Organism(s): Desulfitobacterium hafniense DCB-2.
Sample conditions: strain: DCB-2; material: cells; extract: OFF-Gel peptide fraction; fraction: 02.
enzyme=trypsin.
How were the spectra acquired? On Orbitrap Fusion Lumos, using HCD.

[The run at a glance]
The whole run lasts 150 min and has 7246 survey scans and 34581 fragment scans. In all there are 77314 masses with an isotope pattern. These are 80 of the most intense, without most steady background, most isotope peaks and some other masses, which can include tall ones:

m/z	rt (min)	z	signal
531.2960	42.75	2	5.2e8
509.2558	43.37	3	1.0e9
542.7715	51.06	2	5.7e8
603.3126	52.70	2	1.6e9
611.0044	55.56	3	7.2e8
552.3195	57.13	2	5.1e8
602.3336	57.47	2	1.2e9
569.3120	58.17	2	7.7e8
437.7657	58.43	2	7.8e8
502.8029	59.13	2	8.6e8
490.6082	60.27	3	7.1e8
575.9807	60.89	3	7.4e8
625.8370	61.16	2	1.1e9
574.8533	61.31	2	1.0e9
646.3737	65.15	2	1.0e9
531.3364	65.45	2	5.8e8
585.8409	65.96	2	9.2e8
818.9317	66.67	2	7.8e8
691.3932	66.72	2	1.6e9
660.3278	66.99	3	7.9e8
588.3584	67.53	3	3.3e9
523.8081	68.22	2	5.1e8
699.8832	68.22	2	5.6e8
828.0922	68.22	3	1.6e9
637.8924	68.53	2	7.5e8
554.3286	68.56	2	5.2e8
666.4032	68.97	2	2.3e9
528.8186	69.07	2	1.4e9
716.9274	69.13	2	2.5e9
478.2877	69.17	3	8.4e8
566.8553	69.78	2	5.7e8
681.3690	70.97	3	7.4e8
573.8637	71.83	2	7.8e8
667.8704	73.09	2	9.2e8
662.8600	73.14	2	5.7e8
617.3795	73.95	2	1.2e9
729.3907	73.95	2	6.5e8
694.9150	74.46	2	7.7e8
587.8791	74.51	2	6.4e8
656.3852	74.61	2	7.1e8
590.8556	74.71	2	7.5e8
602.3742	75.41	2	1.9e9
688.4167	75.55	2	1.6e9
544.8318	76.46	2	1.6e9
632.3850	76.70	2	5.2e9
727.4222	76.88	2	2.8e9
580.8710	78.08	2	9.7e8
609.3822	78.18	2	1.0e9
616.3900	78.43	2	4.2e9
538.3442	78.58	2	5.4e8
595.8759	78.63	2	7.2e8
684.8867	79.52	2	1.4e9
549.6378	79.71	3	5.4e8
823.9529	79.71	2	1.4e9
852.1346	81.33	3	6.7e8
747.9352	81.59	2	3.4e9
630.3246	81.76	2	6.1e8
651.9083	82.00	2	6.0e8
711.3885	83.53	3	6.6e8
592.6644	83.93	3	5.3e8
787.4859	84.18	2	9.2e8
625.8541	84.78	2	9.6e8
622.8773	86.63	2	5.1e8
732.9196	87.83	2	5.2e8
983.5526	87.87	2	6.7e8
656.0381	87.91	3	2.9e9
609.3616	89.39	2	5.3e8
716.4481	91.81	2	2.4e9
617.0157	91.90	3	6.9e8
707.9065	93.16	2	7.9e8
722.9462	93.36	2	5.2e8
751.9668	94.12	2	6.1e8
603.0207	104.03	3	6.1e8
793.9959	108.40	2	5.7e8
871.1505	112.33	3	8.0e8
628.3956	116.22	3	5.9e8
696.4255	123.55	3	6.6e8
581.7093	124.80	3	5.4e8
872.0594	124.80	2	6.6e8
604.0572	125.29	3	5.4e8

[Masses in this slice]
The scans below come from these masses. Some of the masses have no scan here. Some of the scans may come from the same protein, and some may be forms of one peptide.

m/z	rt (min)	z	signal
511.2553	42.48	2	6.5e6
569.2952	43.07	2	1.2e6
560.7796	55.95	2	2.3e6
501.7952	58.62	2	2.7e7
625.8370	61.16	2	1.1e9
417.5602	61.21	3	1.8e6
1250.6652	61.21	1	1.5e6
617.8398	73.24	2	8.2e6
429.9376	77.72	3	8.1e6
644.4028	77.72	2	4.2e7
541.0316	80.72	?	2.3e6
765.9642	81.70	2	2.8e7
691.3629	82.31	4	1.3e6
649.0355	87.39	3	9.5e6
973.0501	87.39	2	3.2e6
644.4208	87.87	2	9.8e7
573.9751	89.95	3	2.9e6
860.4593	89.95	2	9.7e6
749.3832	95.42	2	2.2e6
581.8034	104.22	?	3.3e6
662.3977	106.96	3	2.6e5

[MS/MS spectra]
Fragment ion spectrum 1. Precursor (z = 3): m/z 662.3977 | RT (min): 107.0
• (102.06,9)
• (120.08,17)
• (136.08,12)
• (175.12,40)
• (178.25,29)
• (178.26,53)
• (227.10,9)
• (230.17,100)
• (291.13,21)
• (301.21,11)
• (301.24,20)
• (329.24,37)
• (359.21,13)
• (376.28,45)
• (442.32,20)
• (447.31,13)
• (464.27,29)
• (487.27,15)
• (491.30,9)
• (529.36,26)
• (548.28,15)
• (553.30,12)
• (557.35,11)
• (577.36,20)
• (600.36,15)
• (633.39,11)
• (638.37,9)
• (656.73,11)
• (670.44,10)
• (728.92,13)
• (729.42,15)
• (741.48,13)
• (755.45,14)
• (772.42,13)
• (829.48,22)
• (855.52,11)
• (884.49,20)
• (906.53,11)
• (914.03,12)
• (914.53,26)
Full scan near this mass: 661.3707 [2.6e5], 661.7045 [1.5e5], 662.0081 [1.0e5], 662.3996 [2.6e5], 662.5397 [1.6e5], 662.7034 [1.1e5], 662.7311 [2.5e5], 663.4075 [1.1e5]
Assignment: [+229.1629]-VISPEEVVEK[+229.1629]LER - almost certain, 99%
Assignments: {"102.06": "imm. E", "175.12": "y_1", "230.17": "intact tag", "301.24": "a_1", "329.24": "b_1", "442.32": "b_2", "529.36": "b_3", "656.73": "precursor-NH3 3+", "728.92": "y_10 2+", "729.42": "y_10 2+ isotope", "755.45": "b_5", "772.42": "y_11 2+", "884.49": "b_6"}

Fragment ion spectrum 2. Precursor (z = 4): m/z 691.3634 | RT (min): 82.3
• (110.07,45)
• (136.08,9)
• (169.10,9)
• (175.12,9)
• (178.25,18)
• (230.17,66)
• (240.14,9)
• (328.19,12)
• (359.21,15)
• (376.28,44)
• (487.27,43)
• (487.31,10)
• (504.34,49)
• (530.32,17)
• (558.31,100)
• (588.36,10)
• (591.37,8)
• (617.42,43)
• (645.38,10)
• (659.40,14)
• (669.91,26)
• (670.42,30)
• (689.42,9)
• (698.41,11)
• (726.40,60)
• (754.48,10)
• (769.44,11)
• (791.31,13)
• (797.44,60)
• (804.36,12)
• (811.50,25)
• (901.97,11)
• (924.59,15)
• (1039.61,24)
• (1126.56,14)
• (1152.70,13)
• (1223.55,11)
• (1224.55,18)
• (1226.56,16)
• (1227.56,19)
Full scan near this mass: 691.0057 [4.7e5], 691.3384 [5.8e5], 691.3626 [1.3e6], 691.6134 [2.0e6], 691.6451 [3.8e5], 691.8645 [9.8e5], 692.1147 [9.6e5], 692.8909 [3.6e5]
Assignment: [+229.1629]-EQAPAAVDDAM[+15.9949]EHLDLGHLQK[+229.1629] - almost certain, 99%
Assignments: {"110.07": "imm. H", "169.10": "int AP", "230.17": "intact tag", "240.14": "int APA", "359.21": "b_1", "376.28": "y_1", "487.27": "b_2", "487.31": "y_2-NH3", "504.34": "y_2", "530.32": "a_3", "558.31": "b_3", "617.42": "y_3", "645.38": "y_9 2+", "698.41": "a_5", "726.40": "b_5", "754.48": "y_4", "769.44": "a_6", "797.44": "b_6", "811.50": "y_5", "924.59": "y_6", "1039.61": "y_7", "1126.56": "b_9", "1152.70": "y_8"}

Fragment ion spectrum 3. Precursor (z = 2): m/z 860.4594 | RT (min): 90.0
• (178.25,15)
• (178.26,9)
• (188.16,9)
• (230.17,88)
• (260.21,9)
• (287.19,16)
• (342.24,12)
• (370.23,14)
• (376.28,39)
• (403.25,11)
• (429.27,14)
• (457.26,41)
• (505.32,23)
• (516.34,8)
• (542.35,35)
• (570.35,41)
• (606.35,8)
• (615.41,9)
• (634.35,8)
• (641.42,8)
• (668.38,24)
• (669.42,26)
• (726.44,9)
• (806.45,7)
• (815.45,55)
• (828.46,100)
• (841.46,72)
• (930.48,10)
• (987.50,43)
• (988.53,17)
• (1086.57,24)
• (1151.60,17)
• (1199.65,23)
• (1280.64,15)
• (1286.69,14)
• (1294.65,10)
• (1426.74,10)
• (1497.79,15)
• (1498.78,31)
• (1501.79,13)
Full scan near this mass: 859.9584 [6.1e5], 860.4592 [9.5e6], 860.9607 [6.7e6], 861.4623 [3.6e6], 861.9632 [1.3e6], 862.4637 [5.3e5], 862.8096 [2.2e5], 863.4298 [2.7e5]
Assignment: [+229.1629]-GM[+15.9949]SIVGDFYEK[+229.1629] - almost certain, 99%
Assignments: {"230.17": "intact tag", "287.19": "b_1", "370.23": "b_2-CH4SO", "376.28": "y_1", "457.26": "b_3-CH4SO", "505.32": "y_2", "570.35": "b_4-CH4SO", "606.35": "a_4", "634.35": "b_4", "668.38": "y_3", "669.42": "b_5-CH4SO", "726.44": "b_6-CH4SO", "815.45": "y_4", "828.46": "precursor-CH4SO 2+", "841.46": "b_7-CH4SO", "930.48": "y_5", "987.50": "y_6", "988.53": "b_8-CH4SO", "1086.57": "y_7", "1151.60": "b_9-CH4SO", "1199.65": "y_8", "1280.64": "b_10-CH4SO", "1286.69": "y_9"}

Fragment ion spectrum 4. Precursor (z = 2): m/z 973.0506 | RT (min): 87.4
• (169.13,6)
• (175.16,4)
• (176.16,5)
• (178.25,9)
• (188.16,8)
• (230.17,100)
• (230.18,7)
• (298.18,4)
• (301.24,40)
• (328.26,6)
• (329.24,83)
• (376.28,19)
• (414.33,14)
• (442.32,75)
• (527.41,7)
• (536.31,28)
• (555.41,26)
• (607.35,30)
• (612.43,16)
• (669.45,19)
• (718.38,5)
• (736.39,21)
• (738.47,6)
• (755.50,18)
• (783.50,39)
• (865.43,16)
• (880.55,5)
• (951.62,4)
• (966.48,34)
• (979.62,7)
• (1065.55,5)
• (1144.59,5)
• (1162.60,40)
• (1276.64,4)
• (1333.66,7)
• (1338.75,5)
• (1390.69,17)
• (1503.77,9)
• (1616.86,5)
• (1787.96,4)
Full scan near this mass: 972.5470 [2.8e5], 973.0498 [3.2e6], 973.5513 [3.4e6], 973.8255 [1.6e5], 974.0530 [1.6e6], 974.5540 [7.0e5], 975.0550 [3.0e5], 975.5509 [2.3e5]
Assignment: [+229.1629]-VIIGGNPVTEEAC[+57.0215]K[+229.1629] - almost certain, 99%
Assignments: {"230.17": "intact tag", "298.18": "int PVT", "301.24": "a_1", "329.24": "b_1", "376.28": "y_1", "414.33": "a_2", "442.32": "b_2", "527.41": "a_3", "536.31": "y_2", "555.41": "b_3", "607.35": "y_3", "612.43": "b_4", "669.45": "b_5", "718.38": "y_4-H2O", "736.39": "y_4", "755.50": "a_6", "783.50": "b_6", "865.43": "y_5", "880.55": "b_7", "951.62": "a_8", "966.48": "y_6", "979.62": "b_8", "1065.55": "y_7", "1144.59": "y_8-H2O", "1162.60": "y_8", "1276.64": "y_9", "1333.66": "y_10", "1338.75": "b_11", "1390.69": "y_11", "1503.77": "y_12", "1616.86": "y_13"}

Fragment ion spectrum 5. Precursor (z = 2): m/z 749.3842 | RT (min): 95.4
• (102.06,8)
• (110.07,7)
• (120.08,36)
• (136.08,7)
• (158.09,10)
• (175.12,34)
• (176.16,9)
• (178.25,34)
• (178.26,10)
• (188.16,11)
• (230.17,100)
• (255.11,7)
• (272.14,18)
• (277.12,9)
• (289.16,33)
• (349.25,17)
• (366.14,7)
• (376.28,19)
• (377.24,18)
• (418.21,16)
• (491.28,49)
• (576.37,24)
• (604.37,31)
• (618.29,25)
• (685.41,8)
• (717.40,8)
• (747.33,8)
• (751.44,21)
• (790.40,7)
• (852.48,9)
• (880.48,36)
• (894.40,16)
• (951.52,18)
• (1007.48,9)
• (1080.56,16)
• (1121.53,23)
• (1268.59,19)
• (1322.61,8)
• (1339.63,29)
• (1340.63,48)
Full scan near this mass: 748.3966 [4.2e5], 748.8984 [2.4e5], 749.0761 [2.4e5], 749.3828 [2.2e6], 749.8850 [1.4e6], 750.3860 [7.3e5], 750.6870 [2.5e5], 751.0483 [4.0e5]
Assignment: [+229.1629]-FNIFEAEENR - almost certain, 99%
Assignments: {"102.06": "imm. E", "120.08": "imm. F", "158.09": "y_1-NH3", "175.12": "y_1", "230.17": "intact tag", "272.14": "y_2-NH3", "277.12": "int FE", "289.16": "y_2", "349.25": "a_1", "377.24": "b_1", "418.21": "y_3", "491.28": "b_2", "576.37": "a_3", "604.37": "b_3", "618.29": "y_5", "747.33": "y_6", "751.44": "b_4", "852.48": "a_5", "880.48": "b_5", "894.40": "y_7", "951.52": "b_6", "1007.48": "y_8", "1080.56": "b_7", "1121.53": "y_9"}

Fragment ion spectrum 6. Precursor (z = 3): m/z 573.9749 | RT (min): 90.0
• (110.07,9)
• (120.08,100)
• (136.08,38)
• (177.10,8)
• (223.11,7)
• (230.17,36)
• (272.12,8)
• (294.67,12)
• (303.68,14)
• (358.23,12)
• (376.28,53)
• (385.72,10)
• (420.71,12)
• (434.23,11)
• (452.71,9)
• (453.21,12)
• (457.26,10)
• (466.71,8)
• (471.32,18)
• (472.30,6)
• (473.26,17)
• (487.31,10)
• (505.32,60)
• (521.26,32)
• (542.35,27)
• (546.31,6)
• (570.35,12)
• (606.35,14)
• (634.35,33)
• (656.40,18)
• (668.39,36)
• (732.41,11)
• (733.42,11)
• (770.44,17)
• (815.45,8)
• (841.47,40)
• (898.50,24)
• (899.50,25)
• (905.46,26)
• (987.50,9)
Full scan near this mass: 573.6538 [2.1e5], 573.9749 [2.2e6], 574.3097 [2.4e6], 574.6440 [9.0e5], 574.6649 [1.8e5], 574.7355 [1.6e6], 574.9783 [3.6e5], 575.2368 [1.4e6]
Same neutral mass as scan 3, in a different charge state and at about the same time. Shared peaks include scan 3's b_4, y_1, y_2, y_3, y_4 and y_6.
Assignment: [+229.1629]-GM[+15.9949]SIVGDFYEK[+229.1629] - almost certain, 99%
Assignments: {"120.08": "imm. F", "136.08": "imm. Y", "230.17": "intact tag", "272.12": "int VGD", "376.28": "y_1", "434.23": "b_2", "457.26": "b_3-CH4SO", "487.31": "y_2-H2O", "505.32": "y_2", "521.26": "b_3", "570.35": "b_4-CH4SO", "606.35": "a_4", "634.35": "b_4", "668.39": "y_3", "733.42": "b_5", "815.45": "y_4", "841.47": "b_7-CH4SO", "905.46": "b_7", "987.50": "y_6"}

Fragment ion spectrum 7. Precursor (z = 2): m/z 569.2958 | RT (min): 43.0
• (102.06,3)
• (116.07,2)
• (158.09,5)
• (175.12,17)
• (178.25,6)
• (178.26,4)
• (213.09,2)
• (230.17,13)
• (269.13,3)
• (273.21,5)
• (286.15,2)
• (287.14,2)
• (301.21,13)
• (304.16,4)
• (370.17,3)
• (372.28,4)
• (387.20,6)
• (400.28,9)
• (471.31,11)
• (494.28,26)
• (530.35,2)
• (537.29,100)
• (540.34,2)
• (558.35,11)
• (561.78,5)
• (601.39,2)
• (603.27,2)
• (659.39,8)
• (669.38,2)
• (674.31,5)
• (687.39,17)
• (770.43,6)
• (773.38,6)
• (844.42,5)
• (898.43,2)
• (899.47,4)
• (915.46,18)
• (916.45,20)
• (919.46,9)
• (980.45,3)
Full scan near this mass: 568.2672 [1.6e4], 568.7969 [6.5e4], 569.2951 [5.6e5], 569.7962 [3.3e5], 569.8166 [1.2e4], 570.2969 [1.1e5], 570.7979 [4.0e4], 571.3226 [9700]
Assignment: [+229.1629]-AVASEM[+15.9949]ER - almost certain, 99%
Assignments: {"102.06": "imm. E", "158.09": "y_1-NH3", "175.12": "y_1", "230.17": "intact tag", "273.21": "a_1", "286.15": "y_2-H2O", "287.14": "y_2-NH3", "301.21": "b_1", "304.16": "y_2", "372.28": "a_2", "387.20": "y_3-CH4SO", "400.28": "b_2", "471.31": "b_3", "530.35": "a_4", "537.29": "precursor-CH4SO 2+", "540.34": "b_4-H2O", "558.35": "b_4", "603.27": "y_5-CH4SO", "659.39": "a_5", "669.38": "b_5-H2O", "674.31": "y_6-CH4SO", "687.39": "b_5", "770.43": "b_6-CH4SO", "773.38": "y_7-CH4SO", "899.47": "b_7-CH4SO"}

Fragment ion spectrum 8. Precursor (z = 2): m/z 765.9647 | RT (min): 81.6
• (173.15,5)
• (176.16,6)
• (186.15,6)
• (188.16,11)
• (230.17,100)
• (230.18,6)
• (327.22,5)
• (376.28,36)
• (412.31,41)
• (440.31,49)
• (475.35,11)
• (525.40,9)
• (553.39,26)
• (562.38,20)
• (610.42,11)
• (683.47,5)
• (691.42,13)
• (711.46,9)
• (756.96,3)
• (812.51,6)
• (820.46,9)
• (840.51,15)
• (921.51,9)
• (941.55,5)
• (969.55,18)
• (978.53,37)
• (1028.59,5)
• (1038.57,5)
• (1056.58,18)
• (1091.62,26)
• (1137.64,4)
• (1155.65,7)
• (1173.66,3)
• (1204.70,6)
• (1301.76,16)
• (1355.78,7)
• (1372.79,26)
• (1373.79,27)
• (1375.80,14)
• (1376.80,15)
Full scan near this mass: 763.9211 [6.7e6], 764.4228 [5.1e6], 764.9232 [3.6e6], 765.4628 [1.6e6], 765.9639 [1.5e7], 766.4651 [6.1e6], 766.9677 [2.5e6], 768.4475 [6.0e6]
Assignment: [+229.1629]-PILGTEESVK[+229.1629] - almost certain, 99%
Assignments: {"230.17": "intact tag", "327.22": "b_1", "376.28": "y_1", "412.31": "a_2", "440.31": "b_2", "475.35": "y_2", "525.40": "a_3", "553.39": "b_3", "562.38": "y_3", "610.42": "b_4", "683.47": "a_5", "691.42": "y_4", "711.46": "b_5", "756.96": "precursor-H2O 2+", "812.51": "a_6", "820.46": "y_5", "840.51": "b_6", "921.51": "y_6", "941.55": "a_7", "969.55": "b_7", "978.53": "y_7", "1028.59": "a_8", "1038.57": "b_8-H2O", "1056.58": "b_8", "1091.62": "y_8", "1137.64": "b_9-H2O", "1155.65": "b_9", "1204.70": "y_9"}

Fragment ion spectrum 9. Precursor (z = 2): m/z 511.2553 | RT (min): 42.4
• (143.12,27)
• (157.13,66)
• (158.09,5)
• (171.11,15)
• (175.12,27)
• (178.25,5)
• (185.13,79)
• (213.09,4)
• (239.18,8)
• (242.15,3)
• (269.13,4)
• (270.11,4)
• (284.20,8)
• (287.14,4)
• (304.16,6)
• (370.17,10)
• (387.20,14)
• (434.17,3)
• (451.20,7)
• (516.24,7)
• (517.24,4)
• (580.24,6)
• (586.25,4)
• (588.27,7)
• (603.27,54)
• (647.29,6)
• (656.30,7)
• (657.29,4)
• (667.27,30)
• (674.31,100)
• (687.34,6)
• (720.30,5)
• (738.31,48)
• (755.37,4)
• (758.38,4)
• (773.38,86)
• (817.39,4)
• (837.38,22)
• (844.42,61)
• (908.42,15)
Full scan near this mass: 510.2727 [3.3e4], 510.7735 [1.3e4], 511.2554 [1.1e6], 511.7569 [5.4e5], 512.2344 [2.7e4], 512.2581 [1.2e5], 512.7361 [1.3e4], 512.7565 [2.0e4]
Against scan 7, this peptide measures about 116.08 Da lighter. Recurring here: that scan's y_1 and y_2. Moved by the same mass: that scan's b_1 to 185.13 (b_2 here), b_2 to 284.20 (b_3 here).
Assignment: IAVASEM[+15.9949]ER - almost certain, 99%
Assignments: {"143.12": "int AV-CO", "157.13": "a_2", "158.09": "y_1-NH3", "171.11": "int AV", "175.12": "y_1", "185.13": "b_2", "242.15": "int AVA", "284.20": "b_3", "287.14": "y_2-NH3", "304.16": "y_2", "387.20": "y_3-CH4SO", "434.17": "y_3-NH3", "451.20": "y_3", "516.24": "y_4-CH4SO", "580.24": "y_4", "603.27": "y_5-CH4SO", "667.27": "y_5", "674.31": "y_6-CH4SO", "720.30": "y_6-H2O", "738.31": "y_6", "773.38": "y_7-CH4SO", "837.38": "y_7", "844.42": "y_8-CH4SO", "908.42": "y_8"}

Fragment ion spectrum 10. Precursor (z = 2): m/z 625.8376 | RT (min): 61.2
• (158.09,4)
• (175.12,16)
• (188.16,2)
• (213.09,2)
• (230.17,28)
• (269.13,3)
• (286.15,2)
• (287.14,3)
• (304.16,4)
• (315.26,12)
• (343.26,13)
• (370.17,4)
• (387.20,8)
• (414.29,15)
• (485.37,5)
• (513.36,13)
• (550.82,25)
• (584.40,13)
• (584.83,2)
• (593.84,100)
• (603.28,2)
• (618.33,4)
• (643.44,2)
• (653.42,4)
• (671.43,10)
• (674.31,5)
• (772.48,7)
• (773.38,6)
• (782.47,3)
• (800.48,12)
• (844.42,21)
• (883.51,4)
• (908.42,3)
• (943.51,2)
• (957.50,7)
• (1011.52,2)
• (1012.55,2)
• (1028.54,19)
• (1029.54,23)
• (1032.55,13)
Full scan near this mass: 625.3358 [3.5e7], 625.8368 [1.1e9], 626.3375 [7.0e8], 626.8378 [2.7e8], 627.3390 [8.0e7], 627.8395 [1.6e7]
Relative to scan 9, the neutral mass is about 229.16 Da heavier. Recurring here: scan 9's y_1, y_2 and y_8. Moved by the same mass: scan 9's b_2 to 414.29, b_3 to 513.36.
Assignment: [+229.1629]-IAVASEM[+15.9949]ER - almost certain, 99%
Assignments: {"158.09": "y_1-NH3", "175.12": "y_1", "230.17": "intact tag", "286.15": "y_2-H2O", "287.14": "y_2-NH3", "304.16": "y_2", "315.26": "a_1", "343.26": "b_1", "387.20": "y_3-CH4SO", "414.29": "b_2", "485.37": "a_3", "513.36": "b_3", "584.40": "b_4", "593.84": "precursor-CH4SO 2+", "603.28": "y_5-CH4SO", "643.44": "a_5", "653.42": "b_5-H2O", "671.43": "b_5", "674.31": "y_6-CH4SO", "772.48": "a_6", "773.38": "y_7-CH4SO", "782.47": "b_6-H2O", "800.48": "b_6", "844.42": "y_8-CH4SO", "883.51": "b_7-CH4SO", "908.42": "y_8", "1012.55": "b_8-CH4SO"}

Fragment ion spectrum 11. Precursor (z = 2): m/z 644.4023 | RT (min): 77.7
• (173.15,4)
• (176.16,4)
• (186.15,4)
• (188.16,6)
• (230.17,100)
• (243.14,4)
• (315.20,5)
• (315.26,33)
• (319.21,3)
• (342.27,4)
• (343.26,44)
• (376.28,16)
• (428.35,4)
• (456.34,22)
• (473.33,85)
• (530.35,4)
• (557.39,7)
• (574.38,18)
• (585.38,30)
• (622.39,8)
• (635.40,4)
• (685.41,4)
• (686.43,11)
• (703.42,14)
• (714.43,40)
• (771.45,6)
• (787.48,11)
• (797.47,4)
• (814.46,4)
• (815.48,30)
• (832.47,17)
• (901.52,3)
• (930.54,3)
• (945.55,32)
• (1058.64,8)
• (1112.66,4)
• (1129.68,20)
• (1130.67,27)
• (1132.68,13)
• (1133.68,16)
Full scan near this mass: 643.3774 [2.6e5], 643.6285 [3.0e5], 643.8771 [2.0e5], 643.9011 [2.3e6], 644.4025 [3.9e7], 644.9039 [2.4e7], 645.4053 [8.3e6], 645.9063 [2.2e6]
Assignment: [+229.1629]-ILEETPK[+229.1629] - almost certain, 99%
Assignments: {"230.17": "intact tag", "243.14": "int LE", "315.26": "a_1", "343.26": "b_1", "376.28": "y_1", "428.35": "a_2", "456.34": "b_2", "473.33": "y_2", "557.39": "a_3", "574.38": "y_3", "585.38": "b_3", "635.40": "precursor-H2O 2+", "685.41": "y_4-H2O", "686.43": "a_4", "703.42": "y_4", "714.43": "b_4", "787.48": "a_5", "797.47": "b_5-H2O", "814.46": "y_5-H2O", "815.48": "b_5", "832.47": "y_5", "945.55": "y_6"}

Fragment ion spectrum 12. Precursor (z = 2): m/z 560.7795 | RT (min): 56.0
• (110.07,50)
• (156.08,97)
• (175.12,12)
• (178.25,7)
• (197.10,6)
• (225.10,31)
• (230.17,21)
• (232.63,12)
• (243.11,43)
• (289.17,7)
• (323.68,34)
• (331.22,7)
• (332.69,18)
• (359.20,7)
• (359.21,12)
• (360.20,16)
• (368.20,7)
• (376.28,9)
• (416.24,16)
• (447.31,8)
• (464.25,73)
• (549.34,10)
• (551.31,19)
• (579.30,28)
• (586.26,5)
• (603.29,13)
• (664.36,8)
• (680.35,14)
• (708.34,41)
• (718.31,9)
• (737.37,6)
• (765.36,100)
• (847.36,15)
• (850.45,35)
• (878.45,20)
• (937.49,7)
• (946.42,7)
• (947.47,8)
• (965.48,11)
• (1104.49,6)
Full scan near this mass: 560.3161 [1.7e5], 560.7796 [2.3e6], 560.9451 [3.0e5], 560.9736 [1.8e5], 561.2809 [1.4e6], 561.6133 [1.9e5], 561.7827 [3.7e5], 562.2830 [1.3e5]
Assignment: [+229.1629]-EGYEGISH - almost certain, 99%
Assignments: {"110.07": "imm. H", "156.08": "y_1", "225.10": "y_2-H2O", "230.17": "intact tag", "243.11": "y_2", "331.22": "a_1", "359.21": "b_1", "416.24": "b_2", "551.31": "a_3", "579.30": "b_3", "680.35": "a_4", "708.34": "b_4", "737.37": "a_5", "765.36": "b_5", "850.45": "a_6", "878.45": "b_6", "937.49": "a_7", "947.47": "b_7-H2O", "965.48": "b_7"}

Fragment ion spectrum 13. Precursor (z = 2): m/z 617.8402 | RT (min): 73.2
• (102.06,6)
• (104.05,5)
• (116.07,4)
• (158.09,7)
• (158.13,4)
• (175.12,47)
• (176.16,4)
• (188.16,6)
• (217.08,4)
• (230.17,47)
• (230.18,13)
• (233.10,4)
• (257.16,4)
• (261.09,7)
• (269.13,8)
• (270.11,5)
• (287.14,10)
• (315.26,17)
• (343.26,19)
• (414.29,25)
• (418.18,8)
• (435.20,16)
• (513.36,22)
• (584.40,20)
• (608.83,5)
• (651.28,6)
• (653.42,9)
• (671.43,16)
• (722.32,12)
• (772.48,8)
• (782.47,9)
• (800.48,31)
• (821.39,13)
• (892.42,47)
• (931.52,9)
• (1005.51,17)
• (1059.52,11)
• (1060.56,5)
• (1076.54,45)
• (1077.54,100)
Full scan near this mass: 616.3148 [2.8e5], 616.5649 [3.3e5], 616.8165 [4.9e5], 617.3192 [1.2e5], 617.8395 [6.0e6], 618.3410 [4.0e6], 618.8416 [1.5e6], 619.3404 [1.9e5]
Against scan 10, this peptide measures about 15.99 Da lighter. Recurring here: that scan's b_1, b_2, b_3, b_4, b_5, b_6 and y_1. Shifted by that mass: that scan's y_8 to 892.42.
Assignment: [+229.1629]-IAVASEMER - almost certain, 99%
Assignments: {"102.06": "imm. E", "104.05": "imm. M", "158.09": "y_1-NH3", "175.12": "y_1", "217.08": "int SE", "230.17": "intact tag", "233.10": "int EM-CO", "261.09": "int EM", "287.14": "y_2-NH3", "315.26": "a_1", "343.26": "b_1", "414.29": "b_2", "418.18": "y_3-NH3", "435.20": "y_3", "513.36": "b_3", "584.40": "b_4", "608.83": "precursor-H2O 2+", "651.28": "y_5", "653.42": "b_5-H2O", "671.43": "b_5", "722.32": "y_6", "772.48": "a_6", "782.47": "b_6-H2O", "800.48": "b_6", "821.39": "y_7", "892.42": "y_8", "931.52": "b_7", "1060.56": "b_8"}

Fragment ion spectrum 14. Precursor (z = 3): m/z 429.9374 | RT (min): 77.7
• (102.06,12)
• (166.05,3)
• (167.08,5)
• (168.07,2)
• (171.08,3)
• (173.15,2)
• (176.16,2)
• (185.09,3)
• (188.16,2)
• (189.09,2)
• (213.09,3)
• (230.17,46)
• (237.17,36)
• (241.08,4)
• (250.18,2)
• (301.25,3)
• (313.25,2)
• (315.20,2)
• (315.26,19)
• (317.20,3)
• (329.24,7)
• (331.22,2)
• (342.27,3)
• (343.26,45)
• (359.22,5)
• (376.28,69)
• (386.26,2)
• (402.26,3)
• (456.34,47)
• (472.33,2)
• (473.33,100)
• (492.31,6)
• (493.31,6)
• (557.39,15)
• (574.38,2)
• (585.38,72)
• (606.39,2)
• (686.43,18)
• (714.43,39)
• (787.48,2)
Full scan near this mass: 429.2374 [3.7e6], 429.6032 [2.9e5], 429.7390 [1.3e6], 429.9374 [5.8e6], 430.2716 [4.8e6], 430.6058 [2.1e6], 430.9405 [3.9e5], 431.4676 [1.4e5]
Same neutral mass as scan 11, at another charge and at about the same time. Recurring here: scan 11's b_1, b_2, b_3, b_4, y_1, y_2 and y_3.
Assignment: [+229.1629]-ILEETPK[+229.1629] - almost certain, 99%
Assignments: {"102.06": "imm. E", "230.17": "intact tag", "237.17": "y_2 2+", "315.26": "a_1", "343.26": "b_1", "376.28": "y_1", "456.34": "b_2", "473.33": "y_2", "557.39": "a_3", "574.38": "y_3", "585.38": "b_3", "686.43": "a_4", "714.43": "b_4"}

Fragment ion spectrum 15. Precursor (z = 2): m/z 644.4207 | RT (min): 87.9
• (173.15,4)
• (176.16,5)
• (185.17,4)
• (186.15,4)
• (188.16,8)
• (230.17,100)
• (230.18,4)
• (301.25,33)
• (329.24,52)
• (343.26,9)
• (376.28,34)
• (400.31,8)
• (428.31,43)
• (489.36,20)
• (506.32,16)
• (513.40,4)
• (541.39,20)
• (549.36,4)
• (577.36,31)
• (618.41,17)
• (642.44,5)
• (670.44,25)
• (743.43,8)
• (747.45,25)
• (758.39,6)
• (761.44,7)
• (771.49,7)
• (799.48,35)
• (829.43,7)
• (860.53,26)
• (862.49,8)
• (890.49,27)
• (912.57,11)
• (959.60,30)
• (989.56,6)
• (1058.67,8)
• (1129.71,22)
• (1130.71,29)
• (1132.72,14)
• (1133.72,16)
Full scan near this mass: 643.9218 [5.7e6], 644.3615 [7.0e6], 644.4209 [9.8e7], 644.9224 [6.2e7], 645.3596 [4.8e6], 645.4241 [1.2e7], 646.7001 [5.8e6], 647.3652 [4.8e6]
Assignment: [+229.1629]-VVIEEIK[+229.1629] - almost certain, 99%
Assignments: {"230.17": "intact tag", "301.25": "a_1", "329.24": "b_1", "376.28": "y_1", "400.31": "a_2", "428.31": "b_2", "489.36": "y_2", "513.40": "a_3", "541.39": "b_3", "618.41": "y_3", "642.44": "a_4", "670.44": "b_4", "747.45": "y_4", "771.49": "a_5", "799.48": "b_5", "860.53": "y_5", "912.57": "b_6", "959.60": "y_6"}

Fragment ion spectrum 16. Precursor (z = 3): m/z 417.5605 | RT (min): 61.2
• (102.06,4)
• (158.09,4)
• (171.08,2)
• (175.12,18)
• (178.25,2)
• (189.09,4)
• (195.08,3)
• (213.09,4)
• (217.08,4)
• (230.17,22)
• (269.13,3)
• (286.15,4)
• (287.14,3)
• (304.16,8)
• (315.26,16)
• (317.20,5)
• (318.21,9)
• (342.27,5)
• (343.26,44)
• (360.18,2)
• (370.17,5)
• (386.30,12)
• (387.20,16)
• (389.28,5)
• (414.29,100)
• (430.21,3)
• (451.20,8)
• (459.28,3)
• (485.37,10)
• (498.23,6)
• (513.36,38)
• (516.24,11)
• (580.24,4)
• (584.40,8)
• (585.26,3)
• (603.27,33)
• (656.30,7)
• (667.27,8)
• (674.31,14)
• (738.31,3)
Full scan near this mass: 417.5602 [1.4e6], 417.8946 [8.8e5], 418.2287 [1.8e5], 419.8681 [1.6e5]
The same neutral mass as scan 10, in a different charge state and at about the same time. The peaks in common include scan 10's b_1, b_2, b_3, b_4, y_1 and y_2.
Assignment: [+229.1629]-IAVASEM[+15.9949]ER - almost certain, 99%
Assignments: {"102.06": "imm. E", "158.09": "y_1-NH3", "175.12": "y_1", "189.09": "int SE-CO", "217.08": "int SE", "230.17": "intact tag", "286.15": "y_2-H2O", "287.14": "y_2-NH3", "304.16": "y_2", "315.26": "a_1", "343.26": "b_1", "386.30": "a_2", "387.20": "y_3-CH4SO", "414.29": "b_2", "451.20": "y_3", "485.37": "a_3", "513.36": "b_3", "516.24": "y_4-CH4SO", "580.24": "y_4", "584.40": "b_4", "603.27": "y_5-CH4SO", "667.27": "y_5", "674.31": "y_6-CH4SO", "738.31": "y_6"}

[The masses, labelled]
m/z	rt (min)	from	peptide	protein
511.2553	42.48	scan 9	IAVASEM[+15.9949]ER	Dinitrogenase iron-molybdenum cofactor biosynthesis protein (B8FRB1)
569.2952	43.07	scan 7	[+229.1629]-AVASEM[+15.9949]ER	Dinitrogenase iron-molybdenum cofactor biosynthesis protein (B8FRB1)
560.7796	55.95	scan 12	[+229.1629]-EGYEGISH	Peptidase M16 domain protein (B8FQZ7)
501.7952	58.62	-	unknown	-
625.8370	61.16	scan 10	[+229.1629]-IAVASEM[+15.9949]ER	Dinitrogenase iron-molybdenum cofactor biosynthesis protein (B8FRB1)
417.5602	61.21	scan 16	[+229.1629]-IAVASEM[+15.9949]ER	Dinitrogenase iron-molybdenum cofactor biosynthesis protein (B8FRB1)
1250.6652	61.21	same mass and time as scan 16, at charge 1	[+229.1629]-IAVASEM[+15.9949]ER	Dinitrogenase iron-molybdenum cofactor biosynthesis protein (B8FRB1)
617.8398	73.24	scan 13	[+229.1629]-IAVASEMER	Dinitrogenase iron-molybdenum cofactor biosynthesis protein (B8FRB1)
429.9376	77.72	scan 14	[+229.1629]-ILEETPK[+229.1629]	Peptidase M16 domain protein (B8FQZ7)
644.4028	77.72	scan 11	[+229.1629]-ILEETPK[+229.1629]	Peptidase M16 domain protein (B8FQZ7)
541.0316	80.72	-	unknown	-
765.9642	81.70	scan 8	[+229.1629]-PILGTEESVK[+229.1629]	Peptidase M16 domain protein (B8FQZ7)
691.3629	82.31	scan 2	[+229.1629]-EQAPAAVDDAM[+15.9949]EHLDLGHLQK[+229.1629]	flhA
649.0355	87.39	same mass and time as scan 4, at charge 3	[+229.1629]-VIIGGNPVTEEAC[+57.0215]K[+229.1629]	Cobalamin B12-binding domain protein (B8FSB4)
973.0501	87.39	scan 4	[+229.1629]-VIIGGNPVTEEAC[+57.0215]K[+229.1629]	Cobalamin B12-binding domain protein (B8FSB4)
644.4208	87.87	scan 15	[+229.1629]-VVIEEIK[+229.1629]	Peptidase M16 domain protein (B8FQZ7)
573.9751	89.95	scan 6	[+229.1629]-GM[+15.9949]SIVGDFYEK[+229.1629]	Cobalamin B12-binding domain protein (B8FSB4)
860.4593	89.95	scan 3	[+229.1629]-GM[+15.9949]SIVGDFYEK[+229.1629]	Cobalamin B12-binding domain protein (B8FSB4)
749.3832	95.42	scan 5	[+229.1629]-FNIFEAEENR	Dinitrogenase iron-molybdenum cofactor biosynthesis protein (B8FRB1)
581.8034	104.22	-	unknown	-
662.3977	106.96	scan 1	[+229.1629]-VISPEEVVEK[+229.1629]LER	Peptidase M16 domain protein (B8FQZ7)

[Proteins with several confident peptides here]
- Scans 1, 8, 11, 12, 14 and 15: 5 peptides of Peptidase M16 domain protein (Dhaf_3667, B8FQZ7). These scans cover residues 39-46, 122-128, 155-164, 215-221 and 367-379 of its 424 residues.
- Scans 3, 4 and 6: 2 peptides of Cobalamin B12-binding domain protein (Dhaf_3886, B8FSB4). These scans cover residues 46-56 and 176-189 of its 215 residues.
- Scans 5, 7, 9, 10, 13 and 16: 3 peptides of Dinitrogenase iron-molybdenum cofactor biosynthesis protein (Dhaf_1986, B8FRB1). These scans cover residues 4-12 and 23-32 of its 119 residues.